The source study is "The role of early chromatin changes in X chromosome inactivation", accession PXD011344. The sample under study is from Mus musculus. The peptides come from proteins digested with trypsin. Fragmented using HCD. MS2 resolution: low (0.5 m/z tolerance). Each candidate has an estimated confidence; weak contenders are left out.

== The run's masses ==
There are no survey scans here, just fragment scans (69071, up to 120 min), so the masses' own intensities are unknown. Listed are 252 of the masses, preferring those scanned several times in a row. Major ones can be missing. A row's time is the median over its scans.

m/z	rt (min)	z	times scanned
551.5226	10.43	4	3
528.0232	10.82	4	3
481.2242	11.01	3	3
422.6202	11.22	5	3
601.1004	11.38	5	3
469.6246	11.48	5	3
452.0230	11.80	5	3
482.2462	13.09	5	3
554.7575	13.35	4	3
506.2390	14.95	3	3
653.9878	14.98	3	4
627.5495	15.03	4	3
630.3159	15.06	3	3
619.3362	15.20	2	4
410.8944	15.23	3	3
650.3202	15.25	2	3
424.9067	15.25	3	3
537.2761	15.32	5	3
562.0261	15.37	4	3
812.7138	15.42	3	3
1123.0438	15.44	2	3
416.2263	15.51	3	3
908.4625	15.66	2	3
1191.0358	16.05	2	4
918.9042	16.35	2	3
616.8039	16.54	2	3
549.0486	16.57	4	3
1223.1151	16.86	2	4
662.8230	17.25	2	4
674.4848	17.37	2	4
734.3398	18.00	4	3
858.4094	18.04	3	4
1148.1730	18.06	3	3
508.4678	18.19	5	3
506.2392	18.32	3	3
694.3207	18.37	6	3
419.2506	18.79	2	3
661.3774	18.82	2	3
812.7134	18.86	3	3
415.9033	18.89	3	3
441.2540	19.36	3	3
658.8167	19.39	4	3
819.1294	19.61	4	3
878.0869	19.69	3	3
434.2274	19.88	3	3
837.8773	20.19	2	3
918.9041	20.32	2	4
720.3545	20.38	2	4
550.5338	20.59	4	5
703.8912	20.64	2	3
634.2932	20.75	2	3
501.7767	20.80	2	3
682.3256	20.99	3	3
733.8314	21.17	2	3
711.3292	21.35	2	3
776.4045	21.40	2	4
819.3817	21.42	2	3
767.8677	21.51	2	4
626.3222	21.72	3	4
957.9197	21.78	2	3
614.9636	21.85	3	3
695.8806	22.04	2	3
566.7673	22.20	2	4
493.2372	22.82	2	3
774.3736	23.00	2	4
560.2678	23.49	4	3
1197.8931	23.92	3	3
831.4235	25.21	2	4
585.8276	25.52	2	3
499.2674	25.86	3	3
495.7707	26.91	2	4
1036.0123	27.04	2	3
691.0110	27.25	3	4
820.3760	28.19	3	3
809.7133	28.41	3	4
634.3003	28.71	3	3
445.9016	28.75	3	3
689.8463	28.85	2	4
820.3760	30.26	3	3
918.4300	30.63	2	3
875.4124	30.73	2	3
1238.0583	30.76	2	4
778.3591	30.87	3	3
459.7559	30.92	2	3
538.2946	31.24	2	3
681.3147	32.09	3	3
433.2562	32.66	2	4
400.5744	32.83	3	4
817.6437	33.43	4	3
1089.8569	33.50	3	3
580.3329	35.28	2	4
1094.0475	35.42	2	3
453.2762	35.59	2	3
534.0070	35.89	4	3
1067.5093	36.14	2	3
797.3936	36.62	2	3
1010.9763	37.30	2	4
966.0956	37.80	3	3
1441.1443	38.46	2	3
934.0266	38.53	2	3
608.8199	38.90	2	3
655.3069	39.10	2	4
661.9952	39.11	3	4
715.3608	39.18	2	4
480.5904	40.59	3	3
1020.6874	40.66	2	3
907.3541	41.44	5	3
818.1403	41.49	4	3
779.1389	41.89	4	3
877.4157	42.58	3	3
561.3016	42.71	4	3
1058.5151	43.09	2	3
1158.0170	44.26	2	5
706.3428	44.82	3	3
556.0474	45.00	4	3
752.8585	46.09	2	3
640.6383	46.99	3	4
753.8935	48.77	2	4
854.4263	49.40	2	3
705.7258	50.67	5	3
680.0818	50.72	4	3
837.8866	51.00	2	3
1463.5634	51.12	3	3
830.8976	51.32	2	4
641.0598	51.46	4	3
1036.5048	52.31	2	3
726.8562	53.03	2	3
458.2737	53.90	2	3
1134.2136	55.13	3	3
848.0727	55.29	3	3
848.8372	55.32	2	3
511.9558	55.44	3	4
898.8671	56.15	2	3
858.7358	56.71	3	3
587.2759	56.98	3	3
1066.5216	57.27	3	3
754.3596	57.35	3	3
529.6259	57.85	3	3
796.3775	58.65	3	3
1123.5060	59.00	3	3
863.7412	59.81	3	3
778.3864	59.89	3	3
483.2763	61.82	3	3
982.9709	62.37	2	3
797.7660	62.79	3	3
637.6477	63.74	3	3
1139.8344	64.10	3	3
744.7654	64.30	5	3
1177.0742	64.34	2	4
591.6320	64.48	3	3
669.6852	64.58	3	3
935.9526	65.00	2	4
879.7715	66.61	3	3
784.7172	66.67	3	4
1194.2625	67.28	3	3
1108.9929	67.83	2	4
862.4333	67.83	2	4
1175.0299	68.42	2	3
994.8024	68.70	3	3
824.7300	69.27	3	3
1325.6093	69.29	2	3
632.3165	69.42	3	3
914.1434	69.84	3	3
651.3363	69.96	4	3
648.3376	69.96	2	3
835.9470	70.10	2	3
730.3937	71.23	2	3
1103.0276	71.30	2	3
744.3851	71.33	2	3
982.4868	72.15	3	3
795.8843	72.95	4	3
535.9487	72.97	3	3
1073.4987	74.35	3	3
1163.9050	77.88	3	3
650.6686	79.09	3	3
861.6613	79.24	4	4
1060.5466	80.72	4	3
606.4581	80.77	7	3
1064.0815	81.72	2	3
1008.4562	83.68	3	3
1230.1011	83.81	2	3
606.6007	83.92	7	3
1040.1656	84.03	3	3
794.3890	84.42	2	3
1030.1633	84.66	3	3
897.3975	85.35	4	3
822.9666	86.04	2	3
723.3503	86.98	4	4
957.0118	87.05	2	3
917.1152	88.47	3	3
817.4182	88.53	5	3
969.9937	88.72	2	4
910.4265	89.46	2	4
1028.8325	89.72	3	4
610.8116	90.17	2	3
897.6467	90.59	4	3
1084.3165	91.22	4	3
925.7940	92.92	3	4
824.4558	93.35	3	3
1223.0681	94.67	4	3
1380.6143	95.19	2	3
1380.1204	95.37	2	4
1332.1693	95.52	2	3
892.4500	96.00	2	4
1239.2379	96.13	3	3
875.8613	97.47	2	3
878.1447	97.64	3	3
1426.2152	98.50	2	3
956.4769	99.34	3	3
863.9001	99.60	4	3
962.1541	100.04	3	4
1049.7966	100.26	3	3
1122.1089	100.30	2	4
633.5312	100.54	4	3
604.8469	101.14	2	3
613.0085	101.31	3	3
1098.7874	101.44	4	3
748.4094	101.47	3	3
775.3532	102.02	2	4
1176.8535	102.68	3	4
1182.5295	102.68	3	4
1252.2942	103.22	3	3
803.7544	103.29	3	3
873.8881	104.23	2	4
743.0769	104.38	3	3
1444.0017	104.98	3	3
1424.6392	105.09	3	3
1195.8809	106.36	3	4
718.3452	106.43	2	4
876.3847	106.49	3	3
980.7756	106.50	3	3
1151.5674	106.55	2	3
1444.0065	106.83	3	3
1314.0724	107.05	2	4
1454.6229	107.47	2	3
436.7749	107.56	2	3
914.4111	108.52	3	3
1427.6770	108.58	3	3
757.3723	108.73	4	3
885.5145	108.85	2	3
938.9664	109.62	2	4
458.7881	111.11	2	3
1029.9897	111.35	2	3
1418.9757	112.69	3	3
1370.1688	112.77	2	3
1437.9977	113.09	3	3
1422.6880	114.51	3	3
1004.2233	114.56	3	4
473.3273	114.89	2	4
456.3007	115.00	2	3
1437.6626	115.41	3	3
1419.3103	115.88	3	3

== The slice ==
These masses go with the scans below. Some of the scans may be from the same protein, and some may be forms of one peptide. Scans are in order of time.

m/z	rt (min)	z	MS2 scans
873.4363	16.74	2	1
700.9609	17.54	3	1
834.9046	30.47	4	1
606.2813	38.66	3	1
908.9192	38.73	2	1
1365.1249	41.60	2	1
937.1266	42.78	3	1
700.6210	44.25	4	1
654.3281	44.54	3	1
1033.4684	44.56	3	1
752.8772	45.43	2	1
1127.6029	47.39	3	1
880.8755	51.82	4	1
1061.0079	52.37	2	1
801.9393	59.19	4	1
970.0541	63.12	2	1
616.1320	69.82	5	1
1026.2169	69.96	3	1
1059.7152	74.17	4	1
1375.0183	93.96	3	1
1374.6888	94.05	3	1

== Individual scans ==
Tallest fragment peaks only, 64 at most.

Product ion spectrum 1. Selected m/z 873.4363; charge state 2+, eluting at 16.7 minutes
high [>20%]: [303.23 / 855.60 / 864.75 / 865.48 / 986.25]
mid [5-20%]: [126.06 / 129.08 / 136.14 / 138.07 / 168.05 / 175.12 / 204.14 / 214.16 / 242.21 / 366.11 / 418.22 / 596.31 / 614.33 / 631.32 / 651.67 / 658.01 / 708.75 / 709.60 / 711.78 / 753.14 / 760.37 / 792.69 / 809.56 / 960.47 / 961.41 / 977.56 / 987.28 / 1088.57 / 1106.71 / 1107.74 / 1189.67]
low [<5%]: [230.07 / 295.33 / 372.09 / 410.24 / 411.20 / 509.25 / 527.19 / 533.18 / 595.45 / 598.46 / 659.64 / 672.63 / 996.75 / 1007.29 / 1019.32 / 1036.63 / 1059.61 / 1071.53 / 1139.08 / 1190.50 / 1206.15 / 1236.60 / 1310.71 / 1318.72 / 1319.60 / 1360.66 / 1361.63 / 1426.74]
Peak labels: y1 +R 175.12 | y2 +Q 303.23 | y3 +D 418.22 | y4 +D 533.18 | y8 960.47 | y9 +K 1088.57 | y10 +T 1189.67 | y10++ 595.45 | y11 +E 1318.72 | y13++ +AD 753.14 | y14++ +I 809.56 | b2 +QI 242.21 | y5-H2O 614.33 | y9-NH3 1071.53 | b3-H2O 295.33 | b4-H2O 410.24 | b4-NH3 411.20 | b12-H2O 1310.71 | b13-NH3 1426.74 | a2 214.16 | precursor-H2O++ 864.75 | y8 iso1 961.41 | y10 iso1 1190.50 | y11 iso1 1319.60
Leading candidate: QIADETKLNTVDDQR
Certainty: 0.99
Lower-ranked matches: nothing close
Source protein: a variant or close relative of Partitioning defective 3 homolog (Pard3, Q99NH2)

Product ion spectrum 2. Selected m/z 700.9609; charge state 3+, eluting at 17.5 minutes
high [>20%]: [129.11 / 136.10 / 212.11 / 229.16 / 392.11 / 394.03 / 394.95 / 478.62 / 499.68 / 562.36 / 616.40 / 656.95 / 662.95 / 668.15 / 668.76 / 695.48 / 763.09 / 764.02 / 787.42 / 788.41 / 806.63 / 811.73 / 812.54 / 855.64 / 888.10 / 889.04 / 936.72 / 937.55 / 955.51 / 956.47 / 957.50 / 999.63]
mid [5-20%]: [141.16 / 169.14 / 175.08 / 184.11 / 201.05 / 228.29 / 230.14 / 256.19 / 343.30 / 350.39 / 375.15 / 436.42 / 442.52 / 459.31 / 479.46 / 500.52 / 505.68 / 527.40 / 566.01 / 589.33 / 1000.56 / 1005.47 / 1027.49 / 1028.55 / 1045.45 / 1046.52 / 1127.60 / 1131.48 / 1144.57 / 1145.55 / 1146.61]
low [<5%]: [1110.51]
Peak labels: y1 +R 175.08 | y4 +VAN 459.31 | y5 +C 562.36 | y6++ +H 350.39 | y9++ +PDS 499.68 | y11++ +FS(ph) 656.95 | y14++ +PGR 811.73 | y15++ +S 855.64 | y17+++ +NY 662.95 | b2 +NN 229.16 | b3 +Y 392.11 | y15-H3PO4++ 806.63 | y16-H3PO4++ 888.10 | b2-NH3 212.11 | b3-NH3 375.15 | b9-H3PO4 1005.47 | a2 201.05 | y14-H3PO4++ or y13++ 763.09 | y16++ or b8 936.72 | precursor-H3PO4+++ 668.76 | immonium Y 136.10
Leading candidate: NNYSPGRFS(ph)PDSHCVANR
Certainty: 0.75
Lower-ranked matches: NNYSPGRFSPDS(ph)HCVANR, 0.05
Source protein: Partitioning defective 3 homolog (Pard3, Q99NH2), if the peptide is right

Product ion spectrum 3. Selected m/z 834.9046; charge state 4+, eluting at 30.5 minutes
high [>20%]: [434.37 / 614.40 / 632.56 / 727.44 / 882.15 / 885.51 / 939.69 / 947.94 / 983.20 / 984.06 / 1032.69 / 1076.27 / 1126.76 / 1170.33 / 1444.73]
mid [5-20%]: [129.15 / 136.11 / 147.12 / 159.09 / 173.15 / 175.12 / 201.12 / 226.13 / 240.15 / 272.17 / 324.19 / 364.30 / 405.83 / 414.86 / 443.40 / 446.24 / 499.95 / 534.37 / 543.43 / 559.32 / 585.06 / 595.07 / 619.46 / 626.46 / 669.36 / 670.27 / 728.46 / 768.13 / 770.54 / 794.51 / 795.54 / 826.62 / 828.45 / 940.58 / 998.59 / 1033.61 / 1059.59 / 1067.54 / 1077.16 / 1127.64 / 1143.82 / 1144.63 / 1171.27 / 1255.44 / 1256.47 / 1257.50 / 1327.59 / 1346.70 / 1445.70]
Peak labels: y1 +R 175.12 | y13++ 768.13 | y15++ +NN 882.15 | y16++ +D 939.69 | y17++ +S 983.20 | y18++ +V 1032.69 | y19++ +S 1076.27 | y20++ +T 1126.76 | y21++ +S 1170.33 | y23++ +GL 1255.44 | b4 446.24 | b5++ +P 272.17 | b6 +A 614.40 | b7 +L 727.44 | b7++ 364.30 | b8 +T 828.45 | b8++ 414.86 | b9 +G 885.51 | b9++ 443.40 | b10 +L 998.59 | b10++ 499.95 | b2-H2O 226.13 | a1 129.15 | b11++ or b5 543.43 | b7 iso1 728.46
Leading candidate: RSSDPALTGLSTSVSDNNFSSEEPSRKNPTR
Certainty: 0.99
Lower-ranked matches: nothing close
Source protein: Partitioning defective 3 homolog (Pard3, Q99NH2)

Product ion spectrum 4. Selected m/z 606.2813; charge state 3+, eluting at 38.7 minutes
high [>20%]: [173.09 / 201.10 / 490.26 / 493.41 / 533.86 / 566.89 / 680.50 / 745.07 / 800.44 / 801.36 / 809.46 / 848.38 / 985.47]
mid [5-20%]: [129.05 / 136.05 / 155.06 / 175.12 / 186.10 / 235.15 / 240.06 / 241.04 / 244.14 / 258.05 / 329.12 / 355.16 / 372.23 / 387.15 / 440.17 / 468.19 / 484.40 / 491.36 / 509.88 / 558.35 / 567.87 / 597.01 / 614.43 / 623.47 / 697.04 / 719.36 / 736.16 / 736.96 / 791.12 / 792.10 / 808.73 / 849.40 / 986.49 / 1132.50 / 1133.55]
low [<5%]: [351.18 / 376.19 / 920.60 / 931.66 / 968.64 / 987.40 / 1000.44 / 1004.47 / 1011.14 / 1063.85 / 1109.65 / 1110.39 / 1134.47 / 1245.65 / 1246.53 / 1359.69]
Peak labels: y1 +R 175.12 | y3 +IV 387.15 | y4 +C 490.26 | y6 +ND 719.36 | y7 +E 848.38 | y8 +H 985.47 | y8++ 493.41 | y9 +F 1132.50 | y9++ 566.89 | y10 +L 1245.65 | y10++ 623.47 | y11 +N 1359.69 | y11++ 680.50 | y12++ +E 745.07 | y13++ +Q 808.73 | b2 +AE 201.10 | b3 +Q 329.12 | y8-H2O++ 484.40 | y10-H2O++ 614.43 | b4-H2O 440.17 | a2 173.09 | y4 iso1 491.36 | y7 iso1 849.40 | y8 iso1 986.49 | y9 iso1 1133.55
Leading candidate: AEQENLFHENDCIVR
Certainty: 0.99
Lower-ranked matches: nothing close
Source protein: Partitioning defective 3 homolog (Pard3, Q99NH2)

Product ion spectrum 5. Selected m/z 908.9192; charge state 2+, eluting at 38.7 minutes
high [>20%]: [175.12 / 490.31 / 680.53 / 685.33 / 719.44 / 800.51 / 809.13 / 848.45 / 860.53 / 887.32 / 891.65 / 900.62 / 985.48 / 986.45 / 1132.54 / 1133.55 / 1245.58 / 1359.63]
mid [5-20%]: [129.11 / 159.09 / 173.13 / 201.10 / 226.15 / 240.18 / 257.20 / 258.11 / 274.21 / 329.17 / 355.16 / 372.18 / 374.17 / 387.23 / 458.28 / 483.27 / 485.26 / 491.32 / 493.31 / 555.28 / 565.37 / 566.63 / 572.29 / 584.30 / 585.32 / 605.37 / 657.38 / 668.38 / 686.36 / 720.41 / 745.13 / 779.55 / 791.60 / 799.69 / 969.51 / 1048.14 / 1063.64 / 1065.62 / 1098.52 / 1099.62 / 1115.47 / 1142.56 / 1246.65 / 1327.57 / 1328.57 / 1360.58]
Same neutral mass as scan 4, at another charge and at about the same time. The peaks in common include scan 4's y8, y8++, y9, y10, y11, y11++, y12++ and y13++.
Peak labels: y1 +R 175.12 | y2 +V 274.21 | y3 +I 387.23 | y4 +C 490.31 | y5 +D 605.37 | y6 +N 719.44 | y7 +E 848.45 | y8 +H 985.48 | y8++ 493.31 | y9 +F 1132.54 | y10 +L 1245.58 | y11 +N 1359.63 | y11++ 680.53 | y12++ +E 745.13 | y13++ +Q 809.13 | b2 +AE 201.10 | b3 +Q 329.17 | b4 +E 458.28 | b5 +N 572.29 | b6 +L 685.33 | b8 +FH 969.51 | b8++ 485.26 | b9 +E 1098.52 | b11 +ND 1327.57 | y2-NH3 257.20 | y9-NH3 1115.47 | b5-NH3 555.28 | b6-NH3 668.38 | a2 173.13 | a6 657.38 | y4 iso1 491.32 | b6 iso1 686.36 | y6 iso1 720.41 | y8 iso1 986.45 | b9 iso1 1099.62 | y9 iso1 1133.55 | y10 iso1 1246.65 | b11 iso1 1328.57 | y11 iso1 1360.58
Leading candidate: AEQENLFHENDCIVR
Certainty: 0.99
Lower-ranked matches: nothing close
Source protein: Partitioning defective 3 homolog (Pard3, Q99NH2)

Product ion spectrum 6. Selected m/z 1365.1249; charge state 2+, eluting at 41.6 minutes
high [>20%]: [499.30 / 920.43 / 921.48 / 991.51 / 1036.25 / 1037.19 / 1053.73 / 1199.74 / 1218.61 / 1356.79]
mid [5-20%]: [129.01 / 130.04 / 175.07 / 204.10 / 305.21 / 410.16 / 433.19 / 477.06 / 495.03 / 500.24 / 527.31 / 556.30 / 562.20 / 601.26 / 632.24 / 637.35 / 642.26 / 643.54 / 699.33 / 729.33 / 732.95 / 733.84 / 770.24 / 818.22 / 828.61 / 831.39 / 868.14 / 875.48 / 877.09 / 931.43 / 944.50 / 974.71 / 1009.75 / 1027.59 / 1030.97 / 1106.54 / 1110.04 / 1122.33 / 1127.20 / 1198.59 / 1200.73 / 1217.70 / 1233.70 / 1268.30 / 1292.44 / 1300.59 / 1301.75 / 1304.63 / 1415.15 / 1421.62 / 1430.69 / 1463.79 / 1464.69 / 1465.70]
Peak labels: y3 +SAK 305.21 | y4 +Q 433.19 | y6 +GF 637.35 | y9 +PGE 920.43 | y10 +A 991.51 | b6 601.26 | b9 +SQD 931.43 | y1-H2O 129.01 | y5-H2O 562.20 | y22-H2O++ 1199.74 | y9 iso1 921.48
Leading candidate: KNASSISQDSWEQNYAPGEGFQSAK
Certainty: 0.90
Lower-ranked matches: nothing close
Source protein: Partitioning defective 3 homolog (Pard3, Q99NH2)

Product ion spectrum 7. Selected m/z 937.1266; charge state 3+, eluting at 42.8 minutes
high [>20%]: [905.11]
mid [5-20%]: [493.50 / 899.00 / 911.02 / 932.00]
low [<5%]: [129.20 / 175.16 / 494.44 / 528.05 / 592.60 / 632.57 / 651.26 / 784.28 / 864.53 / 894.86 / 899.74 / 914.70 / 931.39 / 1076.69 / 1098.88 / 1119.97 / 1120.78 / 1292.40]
Peak labels: y1 +R 175.16 | y9++ 493.50 | y11-H3PO4++ 592.60 | precursor-H2O+++ 931.39
Leading candidate: RISHSLYSGIEGLDES(ph)PTRNAALSR
Certainty: 0.70
Lower-ranked matches: RISHSLYSGIEGLDESPTRNAALS(ph)R, 0.05
Source protein: Partitioning defective 3 homolog (Pard3, Q99NH2), if the peptide is right

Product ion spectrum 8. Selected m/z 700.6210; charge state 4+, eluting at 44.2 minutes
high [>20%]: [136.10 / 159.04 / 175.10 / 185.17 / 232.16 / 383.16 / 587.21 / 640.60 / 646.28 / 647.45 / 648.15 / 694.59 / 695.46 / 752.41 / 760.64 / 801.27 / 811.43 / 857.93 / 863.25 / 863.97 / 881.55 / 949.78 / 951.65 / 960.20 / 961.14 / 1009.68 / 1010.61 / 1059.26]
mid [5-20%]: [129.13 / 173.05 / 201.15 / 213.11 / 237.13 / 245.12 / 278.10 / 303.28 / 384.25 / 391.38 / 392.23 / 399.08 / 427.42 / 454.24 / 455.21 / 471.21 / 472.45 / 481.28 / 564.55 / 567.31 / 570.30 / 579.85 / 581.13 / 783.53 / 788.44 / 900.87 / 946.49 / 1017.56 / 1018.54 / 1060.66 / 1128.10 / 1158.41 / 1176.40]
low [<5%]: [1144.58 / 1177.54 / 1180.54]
Peak labels: y5 647.45 | y6 +L 760.64 | y8 +EQ 1017.56 | y9 +Y 1180.54 | y12++ +KEQ 783.53 | y16++ 960.20 | y16+++ 640.60 | y17++ +V 1009.68 | y18++ +V 1059.26 | y19+++ +H 752.41 | y21+++ +WF 863.25 | b2 +VI 213.11 | b3 +W 399.08 | b7 881.55 | y1-H2O 129.13 | a2 185.17 | y20+++ or b14-H2O++ 801.27 | immonium Y 136.10 | immonium W 159.04 | y8 iso1 1018.54
Leading candidate: VIWFHVVPAANKEQYEQLSQREK
Certainty: 0.99
Lower-ranked matches: nothing close
Source protein: Partitioning defective 3 homolog (Pard3, Q99NH2)

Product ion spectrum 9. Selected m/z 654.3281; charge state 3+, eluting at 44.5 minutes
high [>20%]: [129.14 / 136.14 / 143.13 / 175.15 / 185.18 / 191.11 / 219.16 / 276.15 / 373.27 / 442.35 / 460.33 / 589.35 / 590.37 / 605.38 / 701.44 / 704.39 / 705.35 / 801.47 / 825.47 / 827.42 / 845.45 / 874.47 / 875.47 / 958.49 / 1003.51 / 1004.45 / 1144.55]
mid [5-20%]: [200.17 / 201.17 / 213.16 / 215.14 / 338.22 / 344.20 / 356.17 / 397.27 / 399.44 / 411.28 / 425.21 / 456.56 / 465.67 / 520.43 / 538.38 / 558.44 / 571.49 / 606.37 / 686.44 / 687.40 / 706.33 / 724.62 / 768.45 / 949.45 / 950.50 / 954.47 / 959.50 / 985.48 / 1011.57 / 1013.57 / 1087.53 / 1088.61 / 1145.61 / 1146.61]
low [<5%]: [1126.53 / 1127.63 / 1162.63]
Peak labels: y1 +R 175.15 | y2 +T 276.15 | y3 +P 373.27 | y4 +S 460.33 | y5 +E 589.35 | y6 +D 704.39 | y8 +GL 874.47 | y9 +E 1003.51 | b2 +IS 201.17 | b3 +H 338.22 | b4 +S 425.21 | b4++ 213.16 | b5 +L 538.38 | b6 +Y 701.44 | b8 +SG 845.45 | b9 +I 958.49 | b10 +E 1087.53 | b11 +G 1144.55 | y9-H2O 985.48 | b8-H2O 827.42 | b11-H2O 1126.53 | a4 397.27 | immonium Y 136.14 | y5 iso1 590.37 | y6 iso1 705.35 | y8 iso1 875.47 | b9 iso1 959.50 | y9 iso1 1004.45 | b10 iso1 1088.61 | b11 iso1 1145.61
Leading candidate: ISHSLYSGIEGLDESPTR
Certainty: 0.99
Lower-ranked matches: nothing close
Source protein: Partitioning defective 3 homolog (Pard3, Q99NH2)

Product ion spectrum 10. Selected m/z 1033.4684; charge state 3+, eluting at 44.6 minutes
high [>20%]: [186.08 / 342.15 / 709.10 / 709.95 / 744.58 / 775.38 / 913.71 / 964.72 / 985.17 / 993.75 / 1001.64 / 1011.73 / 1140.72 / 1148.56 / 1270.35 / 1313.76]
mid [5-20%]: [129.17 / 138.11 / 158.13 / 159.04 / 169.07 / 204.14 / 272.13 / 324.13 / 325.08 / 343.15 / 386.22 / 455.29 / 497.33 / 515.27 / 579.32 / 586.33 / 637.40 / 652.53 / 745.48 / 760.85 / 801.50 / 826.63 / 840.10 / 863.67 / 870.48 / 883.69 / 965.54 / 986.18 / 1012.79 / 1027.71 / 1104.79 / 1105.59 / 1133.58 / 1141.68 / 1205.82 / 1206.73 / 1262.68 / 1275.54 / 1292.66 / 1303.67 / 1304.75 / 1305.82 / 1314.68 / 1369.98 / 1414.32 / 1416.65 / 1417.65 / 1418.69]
Peak labels: y2 +PR 272.13 | y3 +N 386.22 | y4 +E 515.27 | y7 +SAK 801.50 | y10 +GFQ 1133.58 | y11 +E 1262.68 | y13 +PG 1416.65 | y13++ 709.10 | y14++ +A 744.58 | y16++ +N(deam)Y 883.69 | y20++ 1148.56 | y22++ +QD 1270.35 | y23++ +S 1313.76 | y24++ +I 1369.98 | b2 +NA 186.08 | b24++ 1292.66 | b26++ +EN 1414.32 | y4-H2O 497.33 | y23-H2O++ 1304.75 | b2-NH3 169.07 | b4-H2O 342.15 | b5-H2O 455.29 | b21-H2O++ 1140.72 | a8 775.38 | a2 or y1-NH3 158.13 | b19++ or y18++ 1011.73 | precursor-H2O+++ 1027.71 | y13 iso1 1417.65
Leading candidate: NASSISQDSWEQN(deam)YAPGEGFQSAKENPR
Certainty: 0.40
Lower-ranked matches: NASSISQDSWEQ(deam)NYAPGEGFQSAKENPR, 0.20; NASSISQ(deam)DSWEQNYAPGEGFQSAKENPR, 0.05
Source protein: Partitioning defective 3 homolog (Pard3, Q99NH2), if the peptide is right

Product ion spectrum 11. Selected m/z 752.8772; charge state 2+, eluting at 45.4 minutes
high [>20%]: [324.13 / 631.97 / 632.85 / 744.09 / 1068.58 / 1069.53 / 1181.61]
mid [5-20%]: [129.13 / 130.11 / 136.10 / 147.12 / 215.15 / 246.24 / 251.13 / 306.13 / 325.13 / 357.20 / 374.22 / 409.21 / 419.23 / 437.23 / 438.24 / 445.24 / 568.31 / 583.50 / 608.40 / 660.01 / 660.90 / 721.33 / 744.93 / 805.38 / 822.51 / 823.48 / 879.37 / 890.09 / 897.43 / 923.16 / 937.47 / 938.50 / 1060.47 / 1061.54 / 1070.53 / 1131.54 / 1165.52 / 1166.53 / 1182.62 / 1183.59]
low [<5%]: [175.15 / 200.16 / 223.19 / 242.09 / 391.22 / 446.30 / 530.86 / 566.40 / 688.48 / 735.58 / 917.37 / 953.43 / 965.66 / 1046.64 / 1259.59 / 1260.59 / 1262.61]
Peak labels: y1 +K 147.12 | y2 +V 246.24 | y3 +Q 374.22 | y4 +A 445.24 | y5 +Y 608.40 | y7 +TL 822.51 | y8 +D 937.47 | y9 +M 1068.58 | y10 +L 1181.61 | y11++ +H 660.01 | y12++ +G 688.48 | b3 +EGH 324.13 | b4 +L 437.23 | b5 +M 568.31 | b8 +DTL 897.43 | b9 +Y 1060.47 | b10 +A 1131.54 | b11 +Q 1259.59 | y1-H2O 129.13 | y3-NH3 357.20 | y7-NH3 805.38 | b3-H2O 306.13 | b4-H2O 419.23 | b8-H2O 879.37 | a4 409.21 | precursor-H2O++ 744.09 | immonium Y 136.10 | b4 iso1 438.24 | y4 iso1 446.30 | y8 iso1 938.50 | y9 iso1 1069.53 | y10 iso1 1182.62
Leading candidate: EGHLMDTLYAQVK
Certainty: 0.99
Lower-ranked matches: nothing close
Source protein: Partitioning defective 3 homolog (Pard3, Q99NH2)

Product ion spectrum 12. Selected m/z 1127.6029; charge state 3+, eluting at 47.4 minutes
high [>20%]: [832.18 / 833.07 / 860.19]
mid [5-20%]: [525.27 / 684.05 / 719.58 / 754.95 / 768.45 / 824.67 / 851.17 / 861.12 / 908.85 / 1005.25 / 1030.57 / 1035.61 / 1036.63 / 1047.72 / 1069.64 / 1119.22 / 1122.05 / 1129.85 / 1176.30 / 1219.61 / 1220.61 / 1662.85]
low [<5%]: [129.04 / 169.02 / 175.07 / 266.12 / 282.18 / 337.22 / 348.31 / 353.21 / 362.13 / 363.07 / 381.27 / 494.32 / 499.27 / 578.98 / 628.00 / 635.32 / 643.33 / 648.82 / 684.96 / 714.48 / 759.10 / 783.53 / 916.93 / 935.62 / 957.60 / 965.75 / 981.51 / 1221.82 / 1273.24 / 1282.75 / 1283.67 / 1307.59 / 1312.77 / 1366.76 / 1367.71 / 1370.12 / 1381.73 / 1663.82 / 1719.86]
Peak labels: y3 +NTK 362.13 | y4 +Y 525.27 | y7 +GSV 768.45 | y9 +NV 981.51 | y12 +LST 1282.75 | y13 +V 1381.73 | y16 +PPS 1662.85 | y16++ 832.18 | y24++ 1176.30 | b3 +LPH 348.31 | b6 +SAH 643.33 | b7 +A 714.48 | b10 +STK 1030.57 | b14 1366.76 | b14++ 684.05 | b17++ +PAL 824.67 | b18++ +A 860.19 | b19++ +P 908.85 | y1-H2O 129.04 | b18-H2O++ 851.17 | precursor-H2O+++ 1122.05 | y12 iso1 1283.67 | y16 iso1 1663.82
Leading candidate: LPHSAHASTKPPAAPALAPPSVLSTNVGSVYNTK
Certainty: 0.90
Lower-ranked matches: nothing close
Source protein: Partitioning defective 3 homolog (Pard3, Q99NH2)

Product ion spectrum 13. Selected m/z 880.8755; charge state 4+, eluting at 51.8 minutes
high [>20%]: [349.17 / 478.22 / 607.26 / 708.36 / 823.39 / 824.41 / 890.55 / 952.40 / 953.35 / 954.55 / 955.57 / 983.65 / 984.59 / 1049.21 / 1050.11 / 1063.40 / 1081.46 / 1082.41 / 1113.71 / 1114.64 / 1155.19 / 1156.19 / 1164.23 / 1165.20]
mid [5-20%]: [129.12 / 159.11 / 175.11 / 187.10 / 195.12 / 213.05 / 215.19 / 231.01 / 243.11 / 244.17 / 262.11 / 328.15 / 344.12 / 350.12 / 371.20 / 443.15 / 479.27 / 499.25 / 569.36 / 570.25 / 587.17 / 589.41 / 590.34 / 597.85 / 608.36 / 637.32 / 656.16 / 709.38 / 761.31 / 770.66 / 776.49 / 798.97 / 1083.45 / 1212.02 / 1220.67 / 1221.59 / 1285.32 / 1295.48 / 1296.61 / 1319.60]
Peak labels: y1 +R 175.11 | y2 +S 262.11 | y3 +S 349.17 | y4 +E 478.22 | y5 +E 607.26 | y6 +T 708.36 | y7 +D 823.39 | y8 +E 952.40 | y9 +E 1081.46 | y10++ +L 597.85 | y11 +T 1295.48 | b4 371.20 | b5 +K 499.25 | b12 1319.60 | b16++ 890.55 | b18++ +EG 983.65 | b18+++ 656.16 | b19++ +M 1049.21 | b20++ +E 1113.71 | b21++ +T 1164.23 | b21+++ 776.49 | b23++ +LE 1285.32 | y2-H2O 244.17 | y5-NH3 590.34 | y9-H2O 1063.40 | b6-NH3 569.36 | b21-H2O++ 1155.19 | b11 or b22++ 1220.67 | y3 iso1 350.12 | y4 iso1 479.27 | y5 iso1 608.36 | y6 iso1 709.38 | y7 iso1 824.41 | y8 iso1 953.35 | y9 iso1 1082.41 | y11 iso1 1296.61
Leading candidate: AAIDKSYDKPMVDDDDEGMETLEEDTEESSR
Certainty: 0.99
Lower-ranked matches: nothing close
Source protein: Partitioning defective 3 homolog (Pard3, Q99NH2)

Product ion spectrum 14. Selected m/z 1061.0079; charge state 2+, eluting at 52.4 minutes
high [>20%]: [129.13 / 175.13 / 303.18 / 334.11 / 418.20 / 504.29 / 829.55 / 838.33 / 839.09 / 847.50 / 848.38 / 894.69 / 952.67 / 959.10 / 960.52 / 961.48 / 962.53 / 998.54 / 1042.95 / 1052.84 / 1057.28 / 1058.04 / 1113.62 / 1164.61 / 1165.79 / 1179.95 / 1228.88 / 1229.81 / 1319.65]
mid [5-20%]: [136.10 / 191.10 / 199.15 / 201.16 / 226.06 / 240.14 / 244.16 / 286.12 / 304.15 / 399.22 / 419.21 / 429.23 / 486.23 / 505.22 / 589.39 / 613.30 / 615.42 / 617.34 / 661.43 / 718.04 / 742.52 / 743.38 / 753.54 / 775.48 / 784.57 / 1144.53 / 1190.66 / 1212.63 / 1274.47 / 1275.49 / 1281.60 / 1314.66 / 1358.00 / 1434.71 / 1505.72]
Peak labels: y1 +R 175.13 | y2 +Q 303.18 | y3 +D 418.20 | y7 847.50 | y8 +L 960.52 | y16++ 894.69 | b3 +SMD 334.11 | b5 +LG 504.29 | b6 +I 617.34 | y2-NH3 286.12 | b2-H2O 201.16 | b4-H2O 429.23 | b5-H2O 486.23 | b11-NH3 1144.53 | a2 191.10 | a6 589.39 | precursor-NH3++ 1052.84
Leading candidate: SMDLGIADETKLNTVDDQR
Certainty: 0.99
Lower-ranked matches: nothing close
Source protein: a variant or close relative of Partitioning defective 3 homolog (Pard3, Q99NH2)

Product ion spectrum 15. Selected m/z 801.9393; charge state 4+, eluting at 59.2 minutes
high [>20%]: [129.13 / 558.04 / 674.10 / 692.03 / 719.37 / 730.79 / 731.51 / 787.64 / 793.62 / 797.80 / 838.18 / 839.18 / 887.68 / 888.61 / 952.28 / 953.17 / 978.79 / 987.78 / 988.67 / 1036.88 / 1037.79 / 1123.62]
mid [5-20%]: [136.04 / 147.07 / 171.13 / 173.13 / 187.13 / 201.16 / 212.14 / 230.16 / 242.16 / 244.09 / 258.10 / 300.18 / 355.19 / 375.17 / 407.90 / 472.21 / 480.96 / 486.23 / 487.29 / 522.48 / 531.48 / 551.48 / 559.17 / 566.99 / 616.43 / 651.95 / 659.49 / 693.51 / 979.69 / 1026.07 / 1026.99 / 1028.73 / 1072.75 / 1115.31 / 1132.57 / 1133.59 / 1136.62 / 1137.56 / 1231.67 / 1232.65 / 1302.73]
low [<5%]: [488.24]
Peak labels: y11++ 674.10 | y12++ +N 730.79 | y13++ +L 787.64 | y14++ +T 838.18 | y15++ +V 887.68 | y16++ +E 952.28 | y17++ +A 987.78 | y18+++ +V 692.03 | y19++ +A 1072.75 | b7 719.37 | b9++ +LQ 480.96 | b10++ +T 531.48 | b11 +A 1132.57 | b11++ 566.99 | b12 +V 1231.67 | b12++ 616.43 | b13 +A 1302.73 | b13++ 651.95 | b5-NH3 486.23 | b27+++ or y17-H2O++ 978.79 | precursor-H2O++++ 797.80 | b11 iso1 1133.59 | b12 iso1 1232.65
Leading candidate: KSSSLESLQTAVAEVTLNGNIPFHRPRPR
Certainty: 0.99
Lower-ranked matches: nothing close
Source protein: Partitioning defective 3 homolog (Pard3, Q99NH2)

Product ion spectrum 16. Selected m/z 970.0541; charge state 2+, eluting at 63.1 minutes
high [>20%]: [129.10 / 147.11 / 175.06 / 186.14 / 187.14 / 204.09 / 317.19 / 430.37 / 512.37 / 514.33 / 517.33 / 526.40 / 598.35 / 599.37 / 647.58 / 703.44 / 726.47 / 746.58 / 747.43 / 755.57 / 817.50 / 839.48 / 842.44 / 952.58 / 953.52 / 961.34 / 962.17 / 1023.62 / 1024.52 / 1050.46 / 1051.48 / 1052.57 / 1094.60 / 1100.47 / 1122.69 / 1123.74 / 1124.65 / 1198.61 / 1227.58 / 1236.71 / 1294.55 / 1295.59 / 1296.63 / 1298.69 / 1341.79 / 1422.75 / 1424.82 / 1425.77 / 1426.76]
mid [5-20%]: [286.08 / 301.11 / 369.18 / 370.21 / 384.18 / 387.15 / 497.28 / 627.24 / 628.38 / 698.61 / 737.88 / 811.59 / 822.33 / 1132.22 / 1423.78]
Peak labels: y1 +K 147.11 | y2 +G 204.09 | y3 +L 317.19 | y4 +L 430.37 | y5 +S 517.33 | y7 +GE 703.44 | y8 +N 817.50 | y13 1341.79 | b3 +LRV 369.18 | b5 +ND 598.35 | b6 +Q 726.47 | b7 +L 839.48 | b8 +I 952.58 | b9 +A 1023.62 | b9++ 512.37 | b10 +V 1122.69 | b11 +N 1236.71 | b12++ +G 647.58 | b13 +E 1422.75 | b14++ +S 755.57 | y1-H2O 129.10 | y2-H2O 186.14 | y6-H2O 628.38 | b7-NH3 822.33 | a7 811.59 | precursor-H2O++ 961.34 | b5 iso1 599.37 | b8 iso1 953.52 | b10 iso1 1123.74 | b13 iso1 1423.78
Leading candidate: LRVNDQLIAVNGESLLGK
Certainty: 0.99
Lower-ranked matches: nothing close
Source protein: Partitioning defective 3 homolog (Pard3, Q99NH2)

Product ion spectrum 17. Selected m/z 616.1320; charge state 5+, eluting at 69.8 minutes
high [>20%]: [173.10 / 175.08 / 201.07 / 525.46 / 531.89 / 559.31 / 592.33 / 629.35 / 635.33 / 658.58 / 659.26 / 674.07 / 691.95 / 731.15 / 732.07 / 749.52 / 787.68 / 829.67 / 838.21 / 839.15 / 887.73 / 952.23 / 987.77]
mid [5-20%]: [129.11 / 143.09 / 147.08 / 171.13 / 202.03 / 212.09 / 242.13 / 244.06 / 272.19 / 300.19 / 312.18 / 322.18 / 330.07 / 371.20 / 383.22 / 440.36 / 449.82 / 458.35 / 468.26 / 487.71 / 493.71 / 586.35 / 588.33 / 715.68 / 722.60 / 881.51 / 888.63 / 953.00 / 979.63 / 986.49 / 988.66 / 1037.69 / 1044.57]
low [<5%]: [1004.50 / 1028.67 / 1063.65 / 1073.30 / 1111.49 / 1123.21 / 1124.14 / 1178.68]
Against scan 15, this peptide measures about 128.10 Da lighter. The peaks in common include scan 15's y11++, y12++, y13++, y14++, y15++, y16++, y17++ and y18+++. Shifted by that mass: that scan's b11 to 1004.50 (b10 here).
Peak labels: y2 +PR 272.19 | y4 +PR 525.46 | y8++ 531.89 | y11++ +GNI 674.07 | y12++ +N 731.15 | y13++ +L 787.68 | y14++ +T 838.21 | y14+++ 559.31 | y15++ +V 887.73 | y15+++ 592.33 | y16++ +E 952.23 | y16+++ 635.33 | y17++ +A 987.77 | y18+++ +V 691.95 | y19+++ +A 715.68 | y20++ +T 1123.21 | y20+++ 749.52 | y22+++ +LQ 829.67 | b10 1004.50 | y8-H2O 1044.57 | y19-H2O++ 1063.65 | b3-H2O 244.06 | b10-H2O 986.49 | a2 147.08 | y1 or b2 175.08
Leading candidate: SSSLESLQTAVAEVTLNGNIPFHRPRPR
Certainty: 0.99
Lower-ranked matches: nothing close
Source protein: Partitioning defective 3 homolog (Pard3, Q99NH2)

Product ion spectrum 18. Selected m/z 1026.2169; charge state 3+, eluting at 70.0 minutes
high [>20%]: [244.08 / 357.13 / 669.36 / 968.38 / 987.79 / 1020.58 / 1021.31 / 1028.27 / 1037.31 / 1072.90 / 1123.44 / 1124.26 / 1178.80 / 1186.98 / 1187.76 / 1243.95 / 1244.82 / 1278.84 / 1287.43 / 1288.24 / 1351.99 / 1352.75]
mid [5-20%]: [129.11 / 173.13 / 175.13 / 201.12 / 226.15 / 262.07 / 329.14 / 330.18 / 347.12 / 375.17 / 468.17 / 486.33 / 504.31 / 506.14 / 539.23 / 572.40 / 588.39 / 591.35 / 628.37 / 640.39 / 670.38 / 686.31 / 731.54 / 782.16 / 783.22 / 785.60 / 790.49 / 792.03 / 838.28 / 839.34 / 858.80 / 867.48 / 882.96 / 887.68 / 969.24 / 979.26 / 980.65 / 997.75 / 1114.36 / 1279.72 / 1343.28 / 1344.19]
Same neutral mass as scan 17, in a different charge state and at about the same time. Shared peaks include that scan's y14++, y15++, y17++ and y20++.
Peak labels: y9++ 588.39 | y14++ 838.28 | y15++ +V 887.68 | y17++ +AE 987.79 | y18++ +V 1037.31 | y19++ +A 1072.90 | y20++ +T 1123.44 | y21++ +Q 1186.98 | y21+++ 792.03 | y22++ +L 1243.95 | y23++ +S 1287.43 | y23+++ 858.80 | y24++ +E 1351.99 | b3 +SSS 262.07 | b4 +L 375.17 | b5 +E 504.31 | b6 +S 591.35 | y18-H2O++ 1028.27 | y20-H2O++ 1114.36 | b3-H2O 244.08 | b4-H2O 357.13 | b5-H2O 486.33 | b7-H2O 686.31 | a4 347.12 | y1 or b2 175.13 | y26+++ or b27+++ 968.38 | precursor-H2O+++ 1020.58
Leading candidate: SSSLESLQTAVAEVTLNGNIPFHRPRPR
Certainty: 0.90
Lower-ranked matches: nothing close
Source protein: Partitioning defective 3 homolog (Pard3, Q99NH2)

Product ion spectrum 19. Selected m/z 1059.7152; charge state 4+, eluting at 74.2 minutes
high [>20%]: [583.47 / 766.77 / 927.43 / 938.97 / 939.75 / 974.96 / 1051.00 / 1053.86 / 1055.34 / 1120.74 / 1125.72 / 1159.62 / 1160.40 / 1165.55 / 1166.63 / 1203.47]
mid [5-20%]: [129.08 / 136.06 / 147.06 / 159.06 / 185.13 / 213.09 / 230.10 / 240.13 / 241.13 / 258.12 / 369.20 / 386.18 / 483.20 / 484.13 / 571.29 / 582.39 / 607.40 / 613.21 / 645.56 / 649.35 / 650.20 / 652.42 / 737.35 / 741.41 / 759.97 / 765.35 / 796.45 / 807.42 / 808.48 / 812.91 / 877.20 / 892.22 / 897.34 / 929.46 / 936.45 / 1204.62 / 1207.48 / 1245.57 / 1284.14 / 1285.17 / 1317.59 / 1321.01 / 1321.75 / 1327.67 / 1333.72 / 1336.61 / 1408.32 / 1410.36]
Peak labels: y1 +K 147.06 | y5 607.40 | y7 +SL 807.42 | y10 +PNF 1165.55 | y10++ 583.47 | y22+++ 796.45 | y32+++ 1159.62 | y34+++ +EE 1245.57 | y35+++ +D 1284.14 | b2 +QE 258.12 | b3 +Q 386.18 | y1-H2O 129.08 | y8-H2O 936.45 | b2-H2O 240.13 | b2-NH3 241.13 | b3-NH3 369.20 | b4-H2O 483.20 | b4-NH3 484.13 | b5-NH3 613.21 | a2 230.10 | precursor-H2O++++ 1055.34 | y10 iso1 1166.63
Leading candidate: QEQDEEGTEEDSSRVEPVGHADTGLENMPNFSLDDMVK isolated at M+1
Certainty: 0.90
Lower-ranked matches: nothing close
Source protein: Partitioning defective 3 homolog (Pard3, Q99NH2)

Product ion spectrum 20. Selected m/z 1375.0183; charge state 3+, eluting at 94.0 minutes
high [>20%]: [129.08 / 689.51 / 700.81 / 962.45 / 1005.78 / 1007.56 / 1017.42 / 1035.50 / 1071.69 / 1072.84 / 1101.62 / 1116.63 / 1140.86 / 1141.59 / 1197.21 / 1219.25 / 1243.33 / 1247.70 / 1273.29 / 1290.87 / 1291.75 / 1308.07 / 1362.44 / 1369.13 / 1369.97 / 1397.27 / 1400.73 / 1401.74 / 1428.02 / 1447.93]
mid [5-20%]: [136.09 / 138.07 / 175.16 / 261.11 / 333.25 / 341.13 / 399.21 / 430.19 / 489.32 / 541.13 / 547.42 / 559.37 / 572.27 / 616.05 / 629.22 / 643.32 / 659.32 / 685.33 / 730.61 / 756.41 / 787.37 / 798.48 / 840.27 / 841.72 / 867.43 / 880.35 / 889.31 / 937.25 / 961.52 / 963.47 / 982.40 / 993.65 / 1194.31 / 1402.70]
Peak labels: y3 +SVK 333.25 | y5 +GV 489.32 | y7 +GL 659.32 | y8 +A 730.61 | y11 +SGS 961.52 | y15 1400.73 | y25++ 1290.87 | b4 430.19 | b5 +E 559.37 | b9 1017.42 | b10 +V 1116.63 | b18++ 993.65 | b22++ 1247.70 | y1-H2O 129.08 | b3-H2O 341.13 | y15 iso1 1401.74
Leading candidate: ETKAEDEDVVLTPDGTREFLTFEVPLNDSGSAGLGVSVK isolated at M+1
Certainty: 0.20
Lower-ranked matches: ETKAEDEDVVLTPDGTREFLTFEVPLN(deam)DSGSAGLGVSVK, 0.05
Source protein: Partitioning defective 3 homolog (Pard3, Q99NH2), if the peptide is right

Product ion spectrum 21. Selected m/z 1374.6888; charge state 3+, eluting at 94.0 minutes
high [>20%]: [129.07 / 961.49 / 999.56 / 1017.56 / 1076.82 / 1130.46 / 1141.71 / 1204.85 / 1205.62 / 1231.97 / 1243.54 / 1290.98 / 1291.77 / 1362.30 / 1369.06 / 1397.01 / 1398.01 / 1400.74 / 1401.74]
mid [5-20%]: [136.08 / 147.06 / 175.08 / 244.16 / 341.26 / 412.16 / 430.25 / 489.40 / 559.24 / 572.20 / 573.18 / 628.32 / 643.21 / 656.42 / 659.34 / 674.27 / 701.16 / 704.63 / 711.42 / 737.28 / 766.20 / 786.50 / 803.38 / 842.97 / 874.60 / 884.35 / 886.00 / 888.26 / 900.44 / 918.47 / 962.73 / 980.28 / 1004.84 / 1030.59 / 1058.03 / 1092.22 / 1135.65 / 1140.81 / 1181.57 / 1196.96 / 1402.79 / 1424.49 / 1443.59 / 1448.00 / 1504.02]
Peak labels: y1 +K 147.06 | y5 489.40 | y7 +GL 659.34 | y10 +GSA 874.60 | y11 +S 961.49 | y15 1400.74 | y15++ 701.16 | y25++ 1290.98 | y27++ +PD 1397.01 | y29++ +LT 1504.02 | y35+++ 1231.97 | b4 430.25 | b5 +E 559.24 | b6 +D 674.27 | b7 +E 803.38 | b8 +D 918.47 | b9 +V 1017.56 | y1-H2O 129.07 | b3-H2O 341.26 | b4-H2O 412.16 | b8-H2O 900.44 | b19-H2O++ 1058.03 | precursor-H2O+++ 1369.06 | y15 iso1 1401.74
Leading candidate: ETKAEDEDVVLTPDGTREFLTFEVPLNDSGSAGLGVSVK
Certainty: 0.90
Lower-ranked matches: nothing close
Source protein: Partitioning defective 3 homolog (Pard3, Q99NH2)

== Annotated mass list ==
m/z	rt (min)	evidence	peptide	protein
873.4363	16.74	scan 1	QIADETKLNTVDDQR	a variant or close relative of Pard3
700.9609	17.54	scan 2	NNYSPGRFS(ph)PDSHCVANR (uncertain)	Pard3, if the peptide is right
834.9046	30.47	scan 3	RSSDPALTGLSTSVSDNNFSSEEPSRKNPTR	Pard3
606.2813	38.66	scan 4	AEQENLFHENDCIVR	Pard3
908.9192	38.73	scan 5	AEQENLFHENDCIVR	Pard3
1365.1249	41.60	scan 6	KNASSISQDSWEQNYAPGEGFQSAK	Pard3
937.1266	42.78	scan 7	RISHSLYSGIEGLDES(ph)PTRNAALSR (uncertain)	Pard3, if the peptide is right
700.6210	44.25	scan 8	VIWFHVVPAANKEQYEQLSQREK	Pard3
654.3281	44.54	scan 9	ISHSLYSGIEGLDESPTR	Pard3
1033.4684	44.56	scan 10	NASSISQDSWEQN(deam)YAPGEGFQSAKENPR (only a guess)	Pard3, if the peptide is right
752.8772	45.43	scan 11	EGHLMDTLYAQVK	Pard3
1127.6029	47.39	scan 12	LPHSAHASTKPPAAPALAPPSVLSTNVGSVYNTK	Pard3
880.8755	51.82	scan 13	AAIDKSYDKPMVDDDDEGMETLEEDTEESSR	Pard3
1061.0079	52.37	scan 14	SMDLGIADETKLNTVDDQR	a variant or close relative of Pard3
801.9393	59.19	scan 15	KSSSLESLQTAVAEVTLNGNIPFHRPRPR	Pard3
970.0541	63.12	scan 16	LRVNDQLIAVNGESLLGK	Pard3
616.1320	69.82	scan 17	SSSLESLQTAVAEVTLNGNIPFHRPRPR	Pard3
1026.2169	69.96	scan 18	SSSLESLQTAVAEVTLNGNIPFHRPRPR	Pard3
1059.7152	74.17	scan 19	QEQDEEGTEEDSSRVEPVGHADTGLENMPNFSLDDMVK isolated at M+1	Pard3
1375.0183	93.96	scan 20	ETKAEDEDVVLTPDGTREFLTFEVPLNDSGSAGLGVSVK isolated at M+1 (only a guess)	Pard3, if the peptide is right
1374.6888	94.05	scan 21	ETKAEDEDVVLTPDGTREFLTFEVPLNDSGSAGLGVSVK	Pard3

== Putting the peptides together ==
- Scans 1, 3, 4, 5, 6, 8, 9, 11, 12, 13, 14, 15, 16, 17, 18, 19 and 21: 15 peptides of Partitioning defective 3 homolog (Pard3, Q99NH2) or of its close relatives. Scans 2, 7, 10 and 20 may belong here too.